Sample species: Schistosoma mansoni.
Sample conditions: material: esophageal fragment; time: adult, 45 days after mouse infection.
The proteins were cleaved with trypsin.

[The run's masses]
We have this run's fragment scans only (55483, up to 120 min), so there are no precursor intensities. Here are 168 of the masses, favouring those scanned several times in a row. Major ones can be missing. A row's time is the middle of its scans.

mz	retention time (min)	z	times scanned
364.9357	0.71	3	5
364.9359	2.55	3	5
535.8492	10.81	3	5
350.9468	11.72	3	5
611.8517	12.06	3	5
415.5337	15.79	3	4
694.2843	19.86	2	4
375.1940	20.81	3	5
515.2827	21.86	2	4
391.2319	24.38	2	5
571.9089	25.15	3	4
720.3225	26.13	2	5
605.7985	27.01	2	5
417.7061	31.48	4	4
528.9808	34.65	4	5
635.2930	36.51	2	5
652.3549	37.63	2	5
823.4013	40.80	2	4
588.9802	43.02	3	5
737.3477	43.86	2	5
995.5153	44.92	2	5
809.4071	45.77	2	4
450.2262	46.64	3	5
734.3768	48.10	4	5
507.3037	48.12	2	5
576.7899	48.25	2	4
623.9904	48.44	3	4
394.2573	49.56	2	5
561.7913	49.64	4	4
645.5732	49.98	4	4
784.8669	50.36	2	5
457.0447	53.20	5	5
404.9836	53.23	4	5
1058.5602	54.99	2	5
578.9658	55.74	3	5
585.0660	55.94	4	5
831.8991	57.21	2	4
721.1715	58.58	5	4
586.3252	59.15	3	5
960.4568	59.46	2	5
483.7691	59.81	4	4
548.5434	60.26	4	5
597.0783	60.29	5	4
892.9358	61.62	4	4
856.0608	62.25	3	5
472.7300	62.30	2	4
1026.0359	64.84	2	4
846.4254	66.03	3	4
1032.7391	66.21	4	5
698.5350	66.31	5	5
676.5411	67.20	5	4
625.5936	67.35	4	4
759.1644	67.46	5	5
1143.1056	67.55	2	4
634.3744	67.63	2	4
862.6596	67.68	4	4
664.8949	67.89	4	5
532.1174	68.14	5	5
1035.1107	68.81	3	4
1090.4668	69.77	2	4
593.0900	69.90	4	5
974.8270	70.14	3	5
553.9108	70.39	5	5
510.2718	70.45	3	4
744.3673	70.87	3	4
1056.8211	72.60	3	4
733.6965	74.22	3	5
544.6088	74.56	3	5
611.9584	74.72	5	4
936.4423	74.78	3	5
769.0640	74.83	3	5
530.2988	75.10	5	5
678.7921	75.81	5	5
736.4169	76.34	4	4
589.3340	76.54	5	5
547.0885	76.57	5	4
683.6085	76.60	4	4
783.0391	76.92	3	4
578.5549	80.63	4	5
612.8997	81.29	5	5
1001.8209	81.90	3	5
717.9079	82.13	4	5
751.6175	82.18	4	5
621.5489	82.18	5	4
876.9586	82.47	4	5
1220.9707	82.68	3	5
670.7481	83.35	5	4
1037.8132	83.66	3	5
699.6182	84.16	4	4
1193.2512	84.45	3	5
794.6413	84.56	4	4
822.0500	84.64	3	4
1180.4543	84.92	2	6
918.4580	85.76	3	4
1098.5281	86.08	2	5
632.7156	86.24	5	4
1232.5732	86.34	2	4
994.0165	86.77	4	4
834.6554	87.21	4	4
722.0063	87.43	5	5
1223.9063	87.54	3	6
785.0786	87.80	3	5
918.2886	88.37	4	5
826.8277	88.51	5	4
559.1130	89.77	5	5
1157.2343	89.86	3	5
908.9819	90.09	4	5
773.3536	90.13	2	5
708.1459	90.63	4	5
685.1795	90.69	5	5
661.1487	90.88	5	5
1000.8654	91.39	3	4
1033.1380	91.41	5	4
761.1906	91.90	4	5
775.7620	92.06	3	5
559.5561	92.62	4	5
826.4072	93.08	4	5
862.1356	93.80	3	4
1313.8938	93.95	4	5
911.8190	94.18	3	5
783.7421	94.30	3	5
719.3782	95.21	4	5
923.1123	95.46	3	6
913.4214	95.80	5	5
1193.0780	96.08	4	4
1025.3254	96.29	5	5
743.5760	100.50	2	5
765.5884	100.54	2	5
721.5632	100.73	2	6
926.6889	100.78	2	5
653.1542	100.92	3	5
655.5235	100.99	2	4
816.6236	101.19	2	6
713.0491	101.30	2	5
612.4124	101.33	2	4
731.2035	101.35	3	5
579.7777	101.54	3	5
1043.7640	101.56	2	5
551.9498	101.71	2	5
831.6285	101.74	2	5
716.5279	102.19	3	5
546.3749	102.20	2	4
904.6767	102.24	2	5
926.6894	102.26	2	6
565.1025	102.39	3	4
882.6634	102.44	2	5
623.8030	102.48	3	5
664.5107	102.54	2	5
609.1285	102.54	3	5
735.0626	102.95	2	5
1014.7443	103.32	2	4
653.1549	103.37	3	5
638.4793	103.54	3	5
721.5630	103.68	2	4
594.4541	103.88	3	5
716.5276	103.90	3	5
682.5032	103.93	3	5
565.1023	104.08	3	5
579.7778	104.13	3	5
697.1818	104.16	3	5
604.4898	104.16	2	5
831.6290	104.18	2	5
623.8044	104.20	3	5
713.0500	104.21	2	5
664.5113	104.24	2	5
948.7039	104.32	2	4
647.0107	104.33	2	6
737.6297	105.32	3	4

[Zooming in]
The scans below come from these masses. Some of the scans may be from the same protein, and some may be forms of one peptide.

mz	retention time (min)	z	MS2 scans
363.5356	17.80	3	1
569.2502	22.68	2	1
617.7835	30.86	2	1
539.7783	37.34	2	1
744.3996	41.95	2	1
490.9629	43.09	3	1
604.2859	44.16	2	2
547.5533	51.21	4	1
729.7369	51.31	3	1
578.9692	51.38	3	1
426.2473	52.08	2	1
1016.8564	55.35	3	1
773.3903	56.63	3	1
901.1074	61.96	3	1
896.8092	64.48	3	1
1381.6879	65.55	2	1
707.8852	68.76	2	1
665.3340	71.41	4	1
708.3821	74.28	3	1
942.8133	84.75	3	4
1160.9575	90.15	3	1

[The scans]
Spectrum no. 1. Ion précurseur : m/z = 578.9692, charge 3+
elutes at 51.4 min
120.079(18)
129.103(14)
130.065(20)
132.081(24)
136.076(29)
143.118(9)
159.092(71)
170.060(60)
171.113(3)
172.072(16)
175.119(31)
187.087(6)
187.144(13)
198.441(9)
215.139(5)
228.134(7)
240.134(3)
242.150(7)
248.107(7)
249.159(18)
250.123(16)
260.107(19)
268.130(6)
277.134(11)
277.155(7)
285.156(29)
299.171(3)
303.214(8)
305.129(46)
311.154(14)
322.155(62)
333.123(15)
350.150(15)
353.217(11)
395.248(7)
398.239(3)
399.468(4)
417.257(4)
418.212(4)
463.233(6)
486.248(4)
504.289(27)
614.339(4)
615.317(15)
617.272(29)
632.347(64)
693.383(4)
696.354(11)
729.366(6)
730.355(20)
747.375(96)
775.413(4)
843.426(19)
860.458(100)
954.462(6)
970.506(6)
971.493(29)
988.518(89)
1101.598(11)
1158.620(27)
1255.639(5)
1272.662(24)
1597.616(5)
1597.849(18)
Explained peaks:
175.119 → y_1
303.214 → y_2
417.257 → y_3
504.289 → y_4
632.347 → y_5
860.458 → y_7
1101.598 → y_9
1158.620 → y_10
1272.662 → y_11
693.383 → y_12^2
350.150 → b_2
463.233 → b_3
747.375 → b_6
988.518 → b_8
614.339 → y_5-18
615.317 → y_5-17
843.426 → y_7-17
486.248 → y_8-17^2
1255.639 → y_11-17
617.272 → b_5-17
729.366 → b_6-18
730.355 → b_6-17
970.506 → b_8-18
971.493 → b_8-17
322.155 → a_2
143.118 → internal GL-28
171.113 → internal GL
172.072 → internal NG
228.134 → internal LN
242.150 → internal LQ
249.159 → internal YL-28
277.155 → internal YL
285.156 → internal LNG
299.171 → internal GLQ
398.239 → internal LNGL
136.076 → Imm-Y
159.092 → Imm-W
Rank 1: WYLNGLQLDQSNKR, probability 99%
Protein: Nesprin-1 (A0A5K4FED1)

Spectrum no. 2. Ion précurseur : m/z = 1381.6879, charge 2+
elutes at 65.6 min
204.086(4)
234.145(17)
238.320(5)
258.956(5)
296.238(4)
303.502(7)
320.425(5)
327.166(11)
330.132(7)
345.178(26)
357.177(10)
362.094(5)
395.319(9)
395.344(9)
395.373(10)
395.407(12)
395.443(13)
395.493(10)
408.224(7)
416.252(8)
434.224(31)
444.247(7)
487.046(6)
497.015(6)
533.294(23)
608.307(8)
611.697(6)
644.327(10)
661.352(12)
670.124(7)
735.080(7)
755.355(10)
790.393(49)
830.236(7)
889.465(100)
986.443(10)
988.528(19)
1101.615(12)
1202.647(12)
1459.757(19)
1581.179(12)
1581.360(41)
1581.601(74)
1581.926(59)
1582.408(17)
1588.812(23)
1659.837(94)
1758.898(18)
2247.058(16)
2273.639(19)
Explained peaks:
234.145 → y_2
434.224 → y_4
533.294 → y_5
661.352 → y_6
790.393 → y_7
889.465 → y_8
988.528 → y_9
1101.615 → y_10
1202.647 → y_11
1459.757 → y_13
1588.812 → y_14
1659.837 → y_15
1758.898 → y_16
345.178 → b_4
444.247 → b_5
644.327 → b_7
327.166 → b_4-18
755.355 → b_8-18
986.443 → b_11-18
416.252 → a_5
330.132 → internal AEE
357.177 → internal VEQ
Rank 1: STVGVAEESGSVAEQETLVVEQVAESK, probability 99%
Protein: Nesprin-1 (A0A5K4FED1)

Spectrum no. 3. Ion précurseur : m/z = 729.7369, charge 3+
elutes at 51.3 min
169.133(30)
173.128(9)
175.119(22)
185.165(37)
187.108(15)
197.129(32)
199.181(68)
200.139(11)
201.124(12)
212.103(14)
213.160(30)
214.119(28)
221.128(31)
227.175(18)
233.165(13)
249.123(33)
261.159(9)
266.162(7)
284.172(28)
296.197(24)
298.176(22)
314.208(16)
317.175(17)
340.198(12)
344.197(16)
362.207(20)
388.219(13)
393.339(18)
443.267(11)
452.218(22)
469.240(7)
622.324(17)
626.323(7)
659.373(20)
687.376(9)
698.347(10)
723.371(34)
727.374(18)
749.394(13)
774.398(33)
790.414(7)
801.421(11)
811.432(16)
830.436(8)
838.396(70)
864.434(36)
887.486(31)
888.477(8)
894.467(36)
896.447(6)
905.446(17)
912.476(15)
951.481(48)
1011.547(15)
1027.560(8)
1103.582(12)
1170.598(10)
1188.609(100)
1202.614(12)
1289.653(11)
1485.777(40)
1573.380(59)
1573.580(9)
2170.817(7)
Explained peaks:
284.172 → y_2
626.323 → y_5
727.374 → y_6
864.434 → y_7
1188.609 → y_10
1289.653 → y_11
1485.777 → y_13
213.160 → b_2
314.208 → b_3
266.162 → y_2-18
1170.598 → y_10-18
296.197 → b_3-18
443.267 → b_4-18
185.165 → a_2
298.176 → internal PVT
344.197 → internal LTF-18
362.207 → internal LTF
Rank 1: VLTFLQPVTPNIHTVQDHK, probability 99%
Protein: Nesprin-1 (A0A5K4FED1)

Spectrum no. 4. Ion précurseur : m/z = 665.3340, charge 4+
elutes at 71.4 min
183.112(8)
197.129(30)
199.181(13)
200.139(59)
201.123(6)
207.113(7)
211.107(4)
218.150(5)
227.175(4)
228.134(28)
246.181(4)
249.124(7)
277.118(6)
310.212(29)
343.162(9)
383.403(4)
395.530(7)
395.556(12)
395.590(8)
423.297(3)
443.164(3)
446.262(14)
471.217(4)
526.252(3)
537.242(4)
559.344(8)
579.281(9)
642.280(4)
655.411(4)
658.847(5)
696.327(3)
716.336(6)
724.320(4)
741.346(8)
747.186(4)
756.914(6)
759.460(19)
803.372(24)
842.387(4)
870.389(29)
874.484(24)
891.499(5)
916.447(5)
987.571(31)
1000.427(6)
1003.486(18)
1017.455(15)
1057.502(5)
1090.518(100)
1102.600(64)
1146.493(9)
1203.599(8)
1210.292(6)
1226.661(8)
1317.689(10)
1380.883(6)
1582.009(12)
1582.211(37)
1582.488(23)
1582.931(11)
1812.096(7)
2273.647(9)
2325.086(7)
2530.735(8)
Explained peaks:
218.150 → y_2
579.281 → y_5
716.336 → y_6
803.372 → y_7
916.447 → y_8
1003.486 → y_9
1090.518 → y_10
1203.599 → y_11
658.847 → y_12^2
756.914 → y_14^2
471.217 → b_3
642.280 → b_5
741.346 → b_6
870.389 → b_7
1017.455 → b_8
1146.493 → b_9
200.139 → y_2-18
201.123 → y_2-17
537.242 → y_10-17^2
724.320 → b_6-17
1000.427 → b_8-17
310.212 → internal PVL
423.297 → internal PVLI
Rank 1: WFHNGVEFEPVLISSLSHEMTAK, probability 99%
Protein: Nesprin-1 (A0A5K4FED1)
Apparently also in the isolation window: NLDLDSIIAEVK, charge 2, m/z 665.37; its peaks: b_2 228.134, y_2 246.181, b_3 343.162, y_4 446.262, y_5 559.344, y_7 759.460, y_8 874.484, y_9 987.571, y_10 1102.600

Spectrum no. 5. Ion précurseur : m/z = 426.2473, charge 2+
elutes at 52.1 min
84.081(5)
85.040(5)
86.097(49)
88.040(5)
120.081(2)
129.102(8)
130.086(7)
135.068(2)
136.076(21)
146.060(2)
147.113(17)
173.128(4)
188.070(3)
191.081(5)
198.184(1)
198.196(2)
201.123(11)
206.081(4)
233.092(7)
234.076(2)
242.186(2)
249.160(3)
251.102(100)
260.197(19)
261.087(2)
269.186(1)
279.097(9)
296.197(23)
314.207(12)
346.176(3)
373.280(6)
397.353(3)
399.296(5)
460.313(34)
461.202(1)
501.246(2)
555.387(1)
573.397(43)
Explained peaks:
147.113 → y_1
260.197 → y_2
373.280 → y_3
460.313 → y_4
573.397 → y_5
279.097 → b_2
129.102 → y_1-18
130.086 → y_1-17
242.186 → y_2-18
555.387 → y_5-18
261.087 → b_2-18
461.202 → b_4-18
88.040 → a_1
251.102 → a_2
173.128 → internal IS-28
201.123 → internal IS
296.197 → internal ISL-18
314.207 → internal ISL
84.081 → Imm-K-17
86.097 → Imm-L/I
136.076 → Imm-Y
Rank 1: DYISLIK, probability 50%; alternatively DYISILK, probability 50%
Protein: Nesprin-1 (A0A5K4FED1)

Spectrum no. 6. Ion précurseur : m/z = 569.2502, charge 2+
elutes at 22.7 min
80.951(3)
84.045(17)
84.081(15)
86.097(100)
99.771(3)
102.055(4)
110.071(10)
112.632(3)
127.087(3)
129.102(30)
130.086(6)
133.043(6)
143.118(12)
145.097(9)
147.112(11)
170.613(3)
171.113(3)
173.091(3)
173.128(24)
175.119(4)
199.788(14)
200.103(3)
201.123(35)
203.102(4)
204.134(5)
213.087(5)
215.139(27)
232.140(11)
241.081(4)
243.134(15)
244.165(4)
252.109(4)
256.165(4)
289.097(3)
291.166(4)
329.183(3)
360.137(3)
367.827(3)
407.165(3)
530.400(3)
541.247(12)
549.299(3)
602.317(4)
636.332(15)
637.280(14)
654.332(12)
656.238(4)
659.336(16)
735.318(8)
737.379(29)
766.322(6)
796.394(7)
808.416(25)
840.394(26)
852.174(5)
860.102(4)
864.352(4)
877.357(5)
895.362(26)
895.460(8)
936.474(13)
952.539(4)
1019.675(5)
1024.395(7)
Explained peaks:
147.112 → y_1
637.280 → y_5
766.322 → y_6
895.362 → y_7
1024.395 → y_8
243.134 → b_2
129.102 → y_1-18
130.086 → y_1-17
877.357 → y_7-18
215.139 → a_2
84.045 → Imm-E-18
84.081 → Imm-K-17
86.097 → Imm-L/I
102.055 → Imm-E
133.043 → Imm-C(cam)
Rank 1: IEEEC[Carbamidomethyl]QAMK, probability 99%
Protein: Nesprin-1 (A0A5K4FED1)
Apparently also in the isolation window: SLQATSSTVSR, charge 2, m/z 568.80; its peaks: y_1 175.119, b_2 201.123, b_3 329.183, y_5 549.299, y_6 636.332, y_7 737.379, y_8 808.416, y_9 936.474

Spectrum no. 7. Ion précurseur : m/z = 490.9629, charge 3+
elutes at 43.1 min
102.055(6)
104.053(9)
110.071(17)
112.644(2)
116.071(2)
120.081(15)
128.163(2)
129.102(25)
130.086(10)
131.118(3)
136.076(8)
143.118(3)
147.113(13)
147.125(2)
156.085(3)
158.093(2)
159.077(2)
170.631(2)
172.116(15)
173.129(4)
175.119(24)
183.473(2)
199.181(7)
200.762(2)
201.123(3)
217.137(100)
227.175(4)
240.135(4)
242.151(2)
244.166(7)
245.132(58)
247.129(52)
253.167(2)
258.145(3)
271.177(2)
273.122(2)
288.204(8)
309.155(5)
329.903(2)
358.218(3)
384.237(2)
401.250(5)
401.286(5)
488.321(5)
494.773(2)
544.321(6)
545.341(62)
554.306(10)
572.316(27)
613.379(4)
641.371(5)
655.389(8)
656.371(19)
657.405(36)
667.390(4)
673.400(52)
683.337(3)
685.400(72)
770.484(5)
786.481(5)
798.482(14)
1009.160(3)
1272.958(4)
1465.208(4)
Explained peaks:
175.119 → y_1
288.204 → y_2
401.286 → y_3
488.321 → y_4
545.341 → y_5
673.400 → y_6
786.481 → y_7
544.321 → y_10^2
384.237 → b_3
572.316 → b_5
685.400 → b_6
798.482 → b_7
158.093 → y_1-17
271.177 → y_2-17
655.389 → y_6-18
656.371 → y_6-17
253.167 → b_2-17
554.306 → b_5-18
667.390 → b_6-18
657.405 → a_6
770.484 → a_7
173.129 → internal SI-28
199.181 → internal LL-28
201.123 → internal SI
227.175 → internal LL
240.135 → internal GSI-18
242.151 → internal LQ
258.145 → internal GSI
273.122 → internal QGS
Rank 1: IRNSTLLQGSIIR, probability 99%
Protein: mannose-1-phosphate guanylyltransferase (A0A3Q0KDS2)

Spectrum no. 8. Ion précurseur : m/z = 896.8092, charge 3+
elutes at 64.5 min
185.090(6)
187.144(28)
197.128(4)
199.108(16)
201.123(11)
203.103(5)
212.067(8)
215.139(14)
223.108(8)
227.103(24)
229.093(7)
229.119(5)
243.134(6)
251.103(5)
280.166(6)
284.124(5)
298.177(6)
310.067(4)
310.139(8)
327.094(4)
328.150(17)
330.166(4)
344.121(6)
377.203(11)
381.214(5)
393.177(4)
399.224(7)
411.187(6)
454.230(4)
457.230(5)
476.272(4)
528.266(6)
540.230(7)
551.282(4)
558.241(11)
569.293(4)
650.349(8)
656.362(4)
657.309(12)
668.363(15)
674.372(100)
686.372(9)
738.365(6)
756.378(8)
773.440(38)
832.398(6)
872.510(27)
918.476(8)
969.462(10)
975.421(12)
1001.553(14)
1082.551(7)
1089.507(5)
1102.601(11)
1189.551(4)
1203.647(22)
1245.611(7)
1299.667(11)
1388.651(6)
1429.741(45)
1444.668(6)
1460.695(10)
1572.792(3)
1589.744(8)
Explained peaks:
377.203 → y_3
476.272 → y_4
674.372 → y_6
773.440 → y_7
872.510 → y_8
1001.553 → y_9
1102.601 → y_10
1203.647 → y_11
1429.741 → y_13
215.139 → b_2
918.476 → b_9
656.362 → y_6-18
197.128 → b_2-18
298.177 → b_3-18
399.224 → b_4-18
686.372 → b_7-18
187.144 → a_2
199.108 → internal PT
201.123 → internal TV
203.103 → internal TT
227.103 → internal PE
229.119 → internal DI
243.134 → internal IE
310.139 → internal PET-18
328.150 → internal PET
330.166 → internal TEV
457.230 → internal VDIE
528.266 → internal PTVTE
558.241 → internal PETTE
657.309 → internal PETTEV
Rank 1: TITTSTVVDIEVPETTEVVPTVTEK, probability 90%
Protein: Nesprin-1 (A0A5K4FED1)
Apparently also in the isolation window: NNDPALTDFIESQYLHEQEDAIK, charge 3, m/z 897.43; its peaks: b_2 229.093, b_3 344.121, y_7 832.398, y_8 969.462, y_9 1082.551, y_10 1245.611, y_12 1460.695, y_13 1589.744

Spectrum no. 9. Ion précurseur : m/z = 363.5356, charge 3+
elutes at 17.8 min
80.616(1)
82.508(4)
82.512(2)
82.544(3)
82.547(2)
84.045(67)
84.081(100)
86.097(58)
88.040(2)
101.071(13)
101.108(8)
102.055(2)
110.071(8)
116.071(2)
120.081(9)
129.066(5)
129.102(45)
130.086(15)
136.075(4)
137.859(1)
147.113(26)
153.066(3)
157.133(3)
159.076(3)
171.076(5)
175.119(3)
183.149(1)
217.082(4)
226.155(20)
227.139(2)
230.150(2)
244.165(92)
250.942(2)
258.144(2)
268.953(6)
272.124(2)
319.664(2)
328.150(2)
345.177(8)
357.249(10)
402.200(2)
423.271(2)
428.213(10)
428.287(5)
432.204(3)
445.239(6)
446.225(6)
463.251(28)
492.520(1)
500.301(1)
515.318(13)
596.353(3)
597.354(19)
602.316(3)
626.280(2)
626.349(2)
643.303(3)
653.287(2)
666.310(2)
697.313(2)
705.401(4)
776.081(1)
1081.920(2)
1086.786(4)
Explained peaks:
147.113 → y_1
244.165 → y_2
357.249 → y_3
428.287 → y_4
515.318 → y_5
230.150 → b_2
345.177 → b_3
446.225 → b_4
129.102 → y_1-18
130.086 → y_1-17
226.155 → y_2-18
227.139 → y_2-17
626.349 → y_6-17
328.150 → b_3-17
428.213 → b_4-18
643.303 → b_6-18
101.108 → a_1
84.045 → Imm-Q-17
84.081 → Imm-K-17
86.097 → Imm-L/I
88.040 → Imm-D
101.071 → Imm-Q
Rank 1: KTDTQSAIPK, probability 99%
Protein: Large ribosomal subunit protein uL30 (A0A3Q0KJS8)

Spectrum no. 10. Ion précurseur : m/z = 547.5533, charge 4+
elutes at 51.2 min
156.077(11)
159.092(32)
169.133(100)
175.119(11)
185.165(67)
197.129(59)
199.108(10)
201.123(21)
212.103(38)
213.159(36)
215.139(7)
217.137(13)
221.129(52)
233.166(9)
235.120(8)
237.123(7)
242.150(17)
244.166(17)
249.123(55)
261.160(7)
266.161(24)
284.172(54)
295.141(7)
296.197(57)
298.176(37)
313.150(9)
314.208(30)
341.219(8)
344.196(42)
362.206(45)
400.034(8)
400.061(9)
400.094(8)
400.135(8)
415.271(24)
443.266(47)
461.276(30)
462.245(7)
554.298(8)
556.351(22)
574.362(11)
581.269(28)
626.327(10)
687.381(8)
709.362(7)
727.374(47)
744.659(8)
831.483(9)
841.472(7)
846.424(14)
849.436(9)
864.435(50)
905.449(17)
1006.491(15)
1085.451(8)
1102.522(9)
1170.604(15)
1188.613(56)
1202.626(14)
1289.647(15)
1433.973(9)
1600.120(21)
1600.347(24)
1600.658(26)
The same neutral mass as scan 3, in a different charge state and at about the same time. Recurring here: scan 3's b_2, b_3, y_2, y_5, y_6, y_7, y_10 and y_11.
Explained peaks:
284.172 → y_2
626.327 → y_5
727.374 → y_6
864.435 → y_7
1188.613 → y_10
1289.647 → y_11
213.159 → b_2
314.208 → b_3
461.276 → b_4
574.362 → b_5
266.161 → y_2-18
709.362 → y_6-18
846.424 → y_7-18
1170.604 → y_10-18
296.197 → b_3-18
443.266 → b_4-18
556.351 → b_5-18
185.165 → a_2
295.141 → internal TPN-18
298.176 → internal PVT
313.150 → internal TPN
344.196 → internal LTF-18
362.206 → internal LTF
462.245 → internal PNIH
Rank 1: VLTFLQPVTPNIHTVQDHK, probability 99%
Protein: Nesprin-1 (A0A5K4FED1)

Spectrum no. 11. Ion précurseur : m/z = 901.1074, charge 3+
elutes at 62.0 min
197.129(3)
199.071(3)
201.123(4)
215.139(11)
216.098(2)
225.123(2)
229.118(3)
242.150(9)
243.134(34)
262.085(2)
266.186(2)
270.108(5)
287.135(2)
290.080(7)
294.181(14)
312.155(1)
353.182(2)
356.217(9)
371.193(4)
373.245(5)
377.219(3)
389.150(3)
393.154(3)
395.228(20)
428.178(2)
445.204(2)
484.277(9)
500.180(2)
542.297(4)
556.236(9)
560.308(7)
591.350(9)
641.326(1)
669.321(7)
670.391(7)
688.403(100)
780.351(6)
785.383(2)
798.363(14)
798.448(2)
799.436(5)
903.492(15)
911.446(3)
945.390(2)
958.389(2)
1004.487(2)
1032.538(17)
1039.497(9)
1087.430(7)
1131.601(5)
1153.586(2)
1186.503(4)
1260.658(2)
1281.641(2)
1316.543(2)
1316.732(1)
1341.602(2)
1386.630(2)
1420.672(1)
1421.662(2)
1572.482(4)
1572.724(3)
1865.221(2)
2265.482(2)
Explained peaks:
294.181 → y_2
395.228 → y_3
591.350 → y_5
688.403 → y_6
903.492 → y_8
1032.538 → y_9
1131.601 → y_10
1420.672 → y_12
243.134 → b_2
356.217 → b_3
484.277 → b_4
911.446 → b_9
1039.497 → b_10
1281.641 → b_12
377.219 → y_3-18
670.391 → y_6-18
798.448 → y_7-18
799.436 → y_7-17
225.123 → b_2-18
215.139 → a_2
197.129 → internal PV
201.123 → internal VT
216.098 → internal SQ
229.118 → internal EV
242.150 → internal LQ
262.085 → internal EC[Carbamidomethyl]-28
270.108 → internal PGD
287.135 → internal SAQ
290.080 → internal EC[Carbamidomethyl]
353.182 → internal ELQ-18
371.193 → internal ELQ
389.150 → internal C[Carbamidomethyl]EV
428.178 → internal PGDSA
542.297 → internal PPVTF
556.236 → internal PGDSAQ
Rank 1: IELQPGDSAQLEC[Carbamidomethyl]EVESQPPVTFK, probability 99%
Protein: Nesprin-1 (A0A5K4FED1)

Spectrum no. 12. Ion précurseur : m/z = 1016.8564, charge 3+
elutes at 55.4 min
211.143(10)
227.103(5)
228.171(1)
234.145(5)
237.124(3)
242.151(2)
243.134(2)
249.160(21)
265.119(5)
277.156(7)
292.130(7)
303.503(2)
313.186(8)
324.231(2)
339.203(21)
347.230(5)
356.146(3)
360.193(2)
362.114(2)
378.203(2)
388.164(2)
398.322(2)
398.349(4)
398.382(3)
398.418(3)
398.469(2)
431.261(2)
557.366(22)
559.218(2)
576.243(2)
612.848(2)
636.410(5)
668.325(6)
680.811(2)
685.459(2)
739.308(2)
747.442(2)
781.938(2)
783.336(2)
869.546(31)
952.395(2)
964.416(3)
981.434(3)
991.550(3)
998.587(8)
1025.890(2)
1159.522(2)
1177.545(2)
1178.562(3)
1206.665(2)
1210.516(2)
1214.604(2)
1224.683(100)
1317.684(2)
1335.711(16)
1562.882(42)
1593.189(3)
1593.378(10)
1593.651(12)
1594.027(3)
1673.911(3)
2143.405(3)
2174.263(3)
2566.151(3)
Explained peaks:
234.145 → y_2
347.230 → y_3
557.366 → y_5
685.459 → y_6
869.546 → y_8
998.587 → y_9
1224.683 → y_11
612.848 → y_11^2
1562.882 → y_14
781.938 → y_14^2
277.156 → b_2
378.203 → b_3
739.308 → b_6
981.434 → b_8
1206.665 → y_11-18
1335.711 → y_12-17
1673.911 → y_15-17
360.193 → b_3-18
964.416 → b_8-17
249.160 → a_2
211.143 → internal PI
227.103 → internal PE
237.124 → internal YT-28
242.151 → internal IQ
243.134 → internal LE
265.119 → internal YT
292.130 → internal YQ
313.186 → internal PSK
324.231 → internal PII
339.203 → internal QPI
356.146 → internal PEE
362.114 → internal SC[Carbamidomethyl]N
388.164 → internal C[Carbamidomethyl]NL
636.410 → internal PSKPII
668.325 → internal PEEPSK
Rank 1: IYTSC[Carbamidomethyl]NLELTYQPIQPEEPSKPIISK, probability 90%
Protein: Nesprin-1 (A0A5K4FED1)

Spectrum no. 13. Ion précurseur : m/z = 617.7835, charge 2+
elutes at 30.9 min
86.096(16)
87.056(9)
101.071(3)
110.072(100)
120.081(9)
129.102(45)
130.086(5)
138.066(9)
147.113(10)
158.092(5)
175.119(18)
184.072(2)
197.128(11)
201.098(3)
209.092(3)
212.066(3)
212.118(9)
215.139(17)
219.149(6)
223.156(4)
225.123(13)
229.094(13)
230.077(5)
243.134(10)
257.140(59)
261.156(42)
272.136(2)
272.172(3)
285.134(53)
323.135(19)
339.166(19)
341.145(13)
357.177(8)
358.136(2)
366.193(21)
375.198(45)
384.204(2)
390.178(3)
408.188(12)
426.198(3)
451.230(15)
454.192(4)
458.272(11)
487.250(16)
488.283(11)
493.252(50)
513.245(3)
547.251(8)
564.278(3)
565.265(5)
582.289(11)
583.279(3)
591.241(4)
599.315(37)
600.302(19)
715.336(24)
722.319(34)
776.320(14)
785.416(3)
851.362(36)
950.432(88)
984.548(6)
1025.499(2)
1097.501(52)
Explained peaks:
175.119 → y_1
493.252 → y_4
722.319 → y_7
851.362 → y_8
950.432 → y_9
1097.501 → y_10
285.134 → b_2
384.204 → b_3
513.245 → b_4
158.092 → y_1-17
272.136 → y_2-17
366.193 → b_3-18
257.140 → a_2
230.077 → internal GGD
87.056 → Imm-N
110.072 → Imm-H
120.081 → Imm-F
Rank 1: HFVEGGDFGNR, probability 99%
Protein: Large ribosomal subunit protein uL30 (A0A3Q0KJS8)

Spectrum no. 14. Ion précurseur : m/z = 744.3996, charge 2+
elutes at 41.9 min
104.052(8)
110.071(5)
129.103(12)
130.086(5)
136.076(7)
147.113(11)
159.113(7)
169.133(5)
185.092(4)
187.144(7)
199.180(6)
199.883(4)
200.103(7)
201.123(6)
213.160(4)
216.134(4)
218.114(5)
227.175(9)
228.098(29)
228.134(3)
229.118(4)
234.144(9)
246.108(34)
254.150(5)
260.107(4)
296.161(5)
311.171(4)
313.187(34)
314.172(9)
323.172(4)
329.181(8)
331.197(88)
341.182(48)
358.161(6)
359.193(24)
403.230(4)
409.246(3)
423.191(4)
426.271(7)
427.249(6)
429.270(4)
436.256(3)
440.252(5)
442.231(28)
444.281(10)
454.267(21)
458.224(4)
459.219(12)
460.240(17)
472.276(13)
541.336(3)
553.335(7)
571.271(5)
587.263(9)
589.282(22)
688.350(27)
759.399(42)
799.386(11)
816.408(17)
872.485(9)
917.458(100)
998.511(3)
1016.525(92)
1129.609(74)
Explained peaks:
147.113 → y_1
234.144 → y_2
331.197 → y_3
460.240 → y_4
589.282 → y_5
688.350 → y_6
816.408 → y_7
917.458 → y_8
1016.525 → y_9
1129.609 → y_10
246.108 → b_3
359.193 → b_4
472.276 → b_5
129.103 → y_1-18
130.086 → y_1-17
216.134 → y_2-18
313.187 → y_3-18
314.172 → y_3-17
442.231 → y_4-18
571.271 → y_5-18
799.386 → y_7-17
998.511 → y_9-18
228.098 → b_3-18
341.182 → b_4-18
454.267 → b_5-18
553.335 → b_6-18
218.114 → a_3
444.281 → a_5
185.092 → internal PS
199.180 → internal IL-28
201.123 → internal VT
213.160 → internal LV
227.175 → internal IL
228.134 → internal QV
229.118 → internal VE
311.171 → internal VTQ-18
329.181 → internal VTQ
358.161 → internal VEE
458.224 → internal TQVE
Rank 1: SGTILVTQVEEPSK, probability 99%
Protein: mannose-1-phosphate guanylyltransferase (A0A3Q0KDS2)

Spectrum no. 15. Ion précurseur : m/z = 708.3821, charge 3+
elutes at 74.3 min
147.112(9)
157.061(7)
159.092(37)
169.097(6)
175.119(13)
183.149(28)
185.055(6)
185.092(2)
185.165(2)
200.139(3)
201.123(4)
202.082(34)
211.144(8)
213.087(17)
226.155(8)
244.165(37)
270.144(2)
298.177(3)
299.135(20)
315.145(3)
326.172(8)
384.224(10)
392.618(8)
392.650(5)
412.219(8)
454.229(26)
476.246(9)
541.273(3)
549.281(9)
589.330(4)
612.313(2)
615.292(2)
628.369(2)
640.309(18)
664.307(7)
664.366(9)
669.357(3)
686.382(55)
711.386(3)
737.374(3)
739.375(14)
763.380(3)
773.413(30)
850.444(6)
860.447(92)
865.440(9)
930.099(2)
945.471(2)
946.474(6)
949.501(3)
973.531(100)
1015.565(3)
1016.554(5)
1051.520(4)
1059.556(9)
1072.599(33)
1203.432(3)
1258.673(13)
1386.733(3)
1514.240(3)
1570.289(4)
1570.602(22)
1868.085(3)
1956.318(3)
Explained peaks:
175.119 → y_1
476.246 → y_4
589.330 → y_5
686.382 → y_6
773.413 → y_7
860.447 → y_8
973.531 → y_9
1072.599 → y_10
1258.673 → y_11
1386.733 → y_12
202.082 → b_2
299.135 → b_3
412.219 → b_4
865.440 → b_8
1051.520 → b_9
669.357 → y_6-17
185.055 → b_2-17
384.224 → a_4
183.149 → internal PI-28
185.092 → internal SP
201.123 → internal IS
211.144 → internal PI
213.087 → internal PD
298.177 → internal SPI
315.145 → internal QW
326.172 → internal IPD
454.229 → internal PDIQ
640.309 → internal PDIQW
664.366 → internal PIPDIQ
739.375 → internal PDIQWV
159.092 → Imm-W
Rank 1: SNPIPDIQWVISSPITAER, probability 90%
Protein: Nesprin-1 (A0A5K4FED1)

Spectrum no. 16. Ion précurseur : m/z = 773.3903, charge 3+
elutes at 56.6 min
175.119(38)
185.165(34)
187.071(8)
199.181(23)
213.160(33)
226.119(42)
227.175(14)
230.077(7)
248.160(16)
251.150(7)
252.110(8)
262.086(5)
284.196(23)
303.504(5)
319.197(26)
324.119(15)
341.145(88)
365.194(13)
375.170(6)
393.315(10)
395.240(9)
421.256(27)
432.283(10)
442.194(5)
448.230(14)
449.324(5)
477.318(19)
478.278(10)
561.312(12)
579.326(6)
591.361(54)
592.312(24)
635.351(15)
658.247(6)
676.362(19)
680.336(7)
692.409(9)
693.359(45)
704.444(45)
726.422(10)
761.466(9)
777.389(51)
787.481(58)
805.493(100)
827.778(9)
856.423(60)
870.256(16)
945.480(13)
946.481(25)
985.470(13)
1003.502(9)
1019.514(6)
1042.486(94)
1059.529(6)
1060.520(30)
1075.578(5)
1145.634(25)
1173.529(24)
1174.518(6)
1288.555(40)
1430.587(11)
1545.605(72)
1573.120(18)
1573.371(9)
Explained peaks:
248.160 → y_2
319.197 → y_3
432.283 → y_4
592.312 → y_5
693.359 → y_6
856.423 → y_7
985.470 → y_8
1042.486 → y_9
1173.529 → y_10
1288.555 → y_11
227.175 → b_2
477.318 → b_4
591.361 → b_5
704.444 → b_6
805.493 → b_7
1145.634 → b_10
787.481 → b_7-18
199.181 → a_2
449.324 → a_4
187.071 → internal GE
226.119 → internal PQ
251.150 → internal IH
252.110 → internal HN
262.086 → internal TC[Carbamidomethyl]
341.145 → internal PQD
365.194 → internal IHN
375.170 → internal TC[Carbamidomethyl]I
442.194 → internal TPQD
478.278 → internal IIHN
658.247 → internal PQDMGE
Rank 1: LIIHNITPQDMGEYTC[Carbamidomethyl]IATK, probability 99%
Protein: Nesprin-1 (A0A5K4FED1)

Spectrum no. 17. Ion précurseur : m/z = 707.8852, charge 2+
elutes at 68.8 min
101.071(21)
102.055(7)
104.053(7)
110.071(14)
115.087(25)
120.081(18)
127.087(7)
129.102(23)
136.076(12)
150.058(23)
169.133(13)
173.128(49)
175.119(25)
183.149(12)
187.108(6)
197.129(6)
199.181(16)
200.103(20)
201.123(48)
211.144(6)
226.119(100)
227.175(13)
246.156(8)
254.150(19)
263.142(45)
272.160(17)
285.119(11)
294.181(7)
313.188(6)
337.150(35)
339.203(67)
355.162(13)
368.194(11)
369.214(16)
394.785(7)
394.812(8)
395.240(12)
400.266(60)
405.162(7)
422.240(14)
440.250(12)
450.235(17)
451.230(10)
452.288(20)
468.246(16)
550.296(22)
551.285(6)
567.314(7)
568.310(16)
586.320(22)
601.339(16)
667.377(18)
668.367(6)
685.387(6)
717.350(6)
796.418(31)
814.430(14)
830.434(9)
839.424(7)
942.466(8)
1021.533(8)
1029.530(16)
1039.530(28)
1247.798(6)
Explained peaks:
150.058 → y_1
263.142 → y_2
601.339 → y_5
201.123 → b_2
272.160 → b_3
586.320 → b_6
685.387 → b_7
814.430 → b_8
254.150 → b_3-18
568.310 → b_6-18
667.377 → b_7-18
668.367 → b_7-17
796.418 → b_8-18
1021.533 → b_10-18
173.128 → a_2
313.188 → internal IAQ
337.150 → internal EPQ-18
339.203 → internal PQI
355.162 → internal EPQ
452.288 → internal PQII
468.246 → internal EPQI
101.071 → Imm-Q
102.055 → Imm-E
104.053 → Imm-M
Rank 1: SIAQSVVEPQIIM, probability 99%
Protein: mannose-1-phosphate guanylyltransferase (A0A3Q0KDS2)

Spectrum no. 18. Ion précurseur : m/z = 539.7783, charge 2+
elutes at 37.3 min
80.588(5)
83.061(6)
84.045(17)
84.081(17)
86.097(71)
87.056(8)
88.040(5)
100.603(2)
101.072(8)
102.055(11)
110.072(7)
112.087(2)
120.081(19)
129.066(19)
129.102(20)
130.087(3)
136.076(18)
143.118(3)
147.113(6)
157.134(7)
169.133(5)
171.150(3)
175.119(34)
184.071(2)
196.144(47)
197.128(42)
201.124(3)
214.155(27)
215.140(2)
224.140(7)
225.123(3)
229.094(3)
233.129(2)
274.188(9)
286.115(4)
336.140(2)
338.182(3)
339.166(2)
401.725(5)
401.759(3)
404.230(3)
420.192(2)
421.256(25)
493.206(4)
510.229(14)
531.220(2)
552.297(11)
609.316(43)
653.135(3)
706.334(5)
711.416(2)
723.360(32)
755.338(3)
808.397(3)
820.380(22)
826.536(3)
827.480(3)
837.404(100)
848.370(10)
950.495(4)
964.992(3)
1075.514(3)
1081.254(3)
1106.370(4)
Explained peaks:
175.119 → y_1
274.188 → y_2
421.256 → y_3
552.297 → y_4
609.316 → y_5
723.360 → y_6
837.404 → y_7
950.495 → y_8
404.230 → y_3-17
706.334 → y_6-17
820.380 → y_7-17
224.140 → b_2-18
225.123 → b_2-17
338.182 → b_3-18
339.166 → b_3-17
510.229 → b_5-17
101.072 → a_1
214.155 → a_2
229.094 → internal NN
286.115 → internal NNG
336.140 → internal GMF
84.045 → Imm-Q-17
86.097 → Imm-L/I
87.056 → Imm-N
112.087 → Imm-R-17
120.081 → Imm-F
Rank 1: QINNGMFVR, probability 99%
Protein: Large ribosomal subunit protein uL30 (A0A3Q0KJS8)

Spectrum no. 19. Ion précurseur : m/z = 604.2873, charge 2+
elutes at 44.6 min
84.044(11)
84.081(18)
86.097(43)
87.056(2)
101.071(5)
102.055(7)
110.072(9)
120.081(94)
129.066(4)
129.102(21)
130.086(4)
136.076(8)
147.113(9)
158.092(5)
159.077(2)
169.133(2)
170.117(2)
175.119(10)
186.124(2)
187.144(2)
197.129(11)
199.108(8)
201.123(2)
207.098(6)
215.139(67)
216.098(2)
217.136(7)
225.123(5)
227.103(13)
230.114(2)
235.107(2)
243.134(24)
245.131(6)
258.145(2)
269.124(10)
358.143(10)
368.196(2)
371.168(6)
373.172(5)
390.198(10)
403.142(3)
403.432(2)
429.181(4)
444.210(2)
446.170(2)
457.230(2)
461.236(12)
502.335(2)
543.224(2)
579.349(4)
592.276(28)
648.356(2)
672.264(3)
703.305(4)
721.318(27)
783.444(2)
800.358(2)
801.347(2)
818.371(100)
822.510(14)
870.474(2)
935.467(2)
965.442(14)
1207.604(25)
Explained peaks:
147.113 → y_1
461.236 → y_4
592.276 → y_5
721.318 → y_6
965.442 → y_8
243.134 → b_2
390.198 → b_3
818.371 → b_7
129.102 → y_1-18
130.086 → y_1-17
258.145 → y_2-18
373.172 → y_3-17
444.210 → y_4-17
703.305 → y_6-18
801.347 → y_7-17
225.123 → b_2-18
800.358 → b_7-18
102.055 → a_1
215.139 → a_2
199.108 → internal PE-28
227.103 → internal PE
358.143 → internal PEM
429.181 → internal PEMA
446.170 → internal EMAN
543.224 → internal PEMAN
672.264 → internal PEMANE
84.044 → Imm-E-18
84.081 → Imm-K-17
86.097 → Imm-L/I
87.056 → Imm-N
120.081 → Imm-F
Rank 1: EIFPEMANEK, probability 99%
Protein: mannose-1-phosphate guanylyltransferase (A0A3Q0KDS2)

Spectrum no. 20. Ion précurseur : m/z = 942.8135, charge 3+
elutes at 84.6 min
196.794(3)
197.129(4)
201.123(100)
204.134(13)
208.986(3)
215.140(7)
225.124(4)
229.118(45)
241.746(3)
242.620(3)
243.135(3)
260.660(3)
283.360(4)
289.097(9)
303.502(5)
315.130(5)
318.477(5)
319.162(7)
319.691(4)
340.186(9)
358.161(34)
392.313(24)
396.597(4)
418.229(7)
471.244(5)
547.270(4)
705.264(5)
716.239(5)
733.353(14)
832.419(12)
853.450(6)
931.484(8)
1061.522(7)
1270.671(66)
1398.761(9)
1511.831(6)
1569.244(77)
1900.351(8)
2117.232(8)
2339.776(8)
Explained peaks:
204.134 → y_2
319.162 → y_3
418.229 → y_4
547.270 → y_5
733.353 → y_6
832.419 → y_7
931.484 → y_8
1270.671 → y_11
1398.761 → y_12
1511.831 → y_13
229.118 → b_2
358.161 → b_3
471.244 → b_4
201.123 → a_2
215.140 → internal LE-28
225.124 → internal LE-18
243.135 → internal LE
289.097 → internal C[Carbamidomethyl]Q
315.130 → internal QAD
340.186 → internal PIE
Rank 1: DLELEC[Carbamidomethyl]QIQADLKPIEVVWEVDGK, probability 99%
Protein: Nesprin-1 (A0A5K4FED1)

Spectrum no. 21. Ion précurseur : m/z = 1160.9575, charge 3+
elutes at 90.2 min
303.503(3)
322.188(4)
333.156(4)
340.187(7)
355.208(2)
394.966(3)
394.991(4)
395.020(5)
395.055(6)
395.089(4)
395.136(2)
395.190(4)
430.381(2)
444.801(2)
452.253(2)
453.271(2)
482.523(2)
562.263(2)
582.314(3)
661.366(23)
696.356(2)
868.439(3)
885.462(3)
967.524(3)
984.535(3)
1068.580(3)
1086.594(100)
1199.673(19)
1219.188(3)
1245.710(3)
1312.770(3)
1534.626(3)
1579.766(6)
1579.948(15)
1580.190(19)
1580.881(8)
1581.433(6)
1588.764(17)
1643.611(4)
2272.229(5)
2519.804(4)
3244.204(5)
Explained peaks:
322.188 → y_2
661.366 → y_5
1086.594 → y_9
1199.673 → y_10
1312.770 → y_11
885.462 → b_8
984.535 → b_9
1068.580 → y_9-18
868.439 → b_8-17
967.524 → b_9-17
340.187 → internal PIE
453.271 → internal PIEL
582.314 → internal PIELE
Rank 1: TLNSQLEVVLDQPIELEC[Carbamidomethyl]SIIPTNIPIEFR, probability 60%
Protein: Nesprin-1 (A0A5K4FED1), if the peptide is right

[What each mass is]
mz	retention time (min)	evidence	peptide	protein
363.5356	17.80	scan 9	KTDTQSAIPK	Large ribosomal subunit protein uL30 (A0A3Q0KJS8)
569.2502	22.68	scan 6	IEEEC[Carbamidomethyl]QAMK	Nesprin-1 (A0A5K4FED1)
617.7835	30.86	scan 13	HFVEGGDFGNR	Large ribosomal subunit protein uL30 (A0A3Q0KJS8)
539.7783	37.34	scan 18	QINNGMFVR	Large ribosomal subunit protein uL30 (A0A3Q0KJS8)
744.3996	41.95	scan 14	SGTILVTQVEEPSK	mannose-1-phosphate guanylyltransferase (A0A3Q0KDS2)
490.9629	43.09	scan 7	IRNSTLLQGSIIR	mannose-1-phosphate guanylyltransferase (A0A3Q0KDS2)
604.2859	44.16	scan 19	EIFPEMANEK	mannose-1-phosphate guanylyltransferase (A0A3Q0KDS2)
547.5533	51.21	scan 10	VLTFLQPVTPNIHTVQDHK	Nesprin-1 (A0A5K4FED1)
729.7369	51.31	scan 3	VLTFLQPVTPNIHTVQDHK	Nesprin-1 (A0A5K4FED1)
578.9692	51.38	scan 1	WYLNGLQLDQSNKR	Nesprin-1 (A0A5K4FED1)
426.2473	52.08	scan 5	DYISLIK (I or L uncertain)	Nesprin-1 (A0A5K4FED1)
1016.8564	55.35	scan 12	IYTSC[Carbamidomethyl]NLELTYQPIQPEEPSKPIISK	Nesprin-1 (A0A5K4FED1)
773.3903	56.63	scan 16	LIIHNITPQDMGEYTC[Carbamidomethyl]IATK	Nesprin-1 (A0A5K4FED1)
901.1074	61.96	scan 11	IELQPGDSAQLEC[Carbamidomethyl]EVESQPPVTFK	Nesprin-1 (A0A5K4FED1)
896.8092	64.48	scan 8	TITTSTVVDIEVPETTEVVPTVTEK	Nesprin-1 (A0A5K4FED1)
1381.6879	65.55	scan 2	STVGVAEESGSVAEQETLVVEQVAESK	Nesprin-1 (A0A5K4FED1)
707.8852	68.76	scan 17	SIAQSVVEPQIIM	mannose-1-phosphate guanylyltransferase (A0A3Q0KDS2)
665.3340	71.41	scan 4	WFHNGVEFEPVLISSLSHEMTAK	Nesprin-1 (A0A5K4FED1)
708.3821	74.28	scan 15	SNPIPDIQWVISSPITAER	Nesprin-1 (A0A5K4FED1)
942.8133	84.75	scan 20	DLELEC[Carbamidomethyl]QIQADLKPIEVVWEVDGK	Nesprin-1 (A0A5K4FED1)
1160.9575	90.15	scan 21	TLNSQLEVVLDQPIELEC[Carbamidomethyl]SIIPTNIPIEFR (uncertain)	Nesprin-1 (A0A5K4FED1), if the peptide is right

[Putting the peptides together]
- Scans 1, 2, 3, 4, 5, 6, 8, 10, 11, 12, 15, 16 and 20: 12 peptides of Nesprin-1 (A0A5K4FED1). These scans cover residues 3827-3849, 3915-3952, 4114-4139, 4170-4188, 4304-4310, 4441-4460, 4474-4541, 5548-5556 and 5602-5628 of its 5676 residues. Scan 21 may belong here too.
- Scans 7, 14, 17 and 19: 4 peptides of mannose-1-phosphate guanylyltransferase (A0A3Q0KDS2). These scans cover residues 133-146, 199-208, 290-302 and 352-364 of its 364 residues.
- Scans 9, 13 and 18: 3 peptides of Large ribosomal subunit protein uL30 (A0A3Q0KJS8). These scans cover residues 6-15, 121-129 and 230-240 of its 252 residues.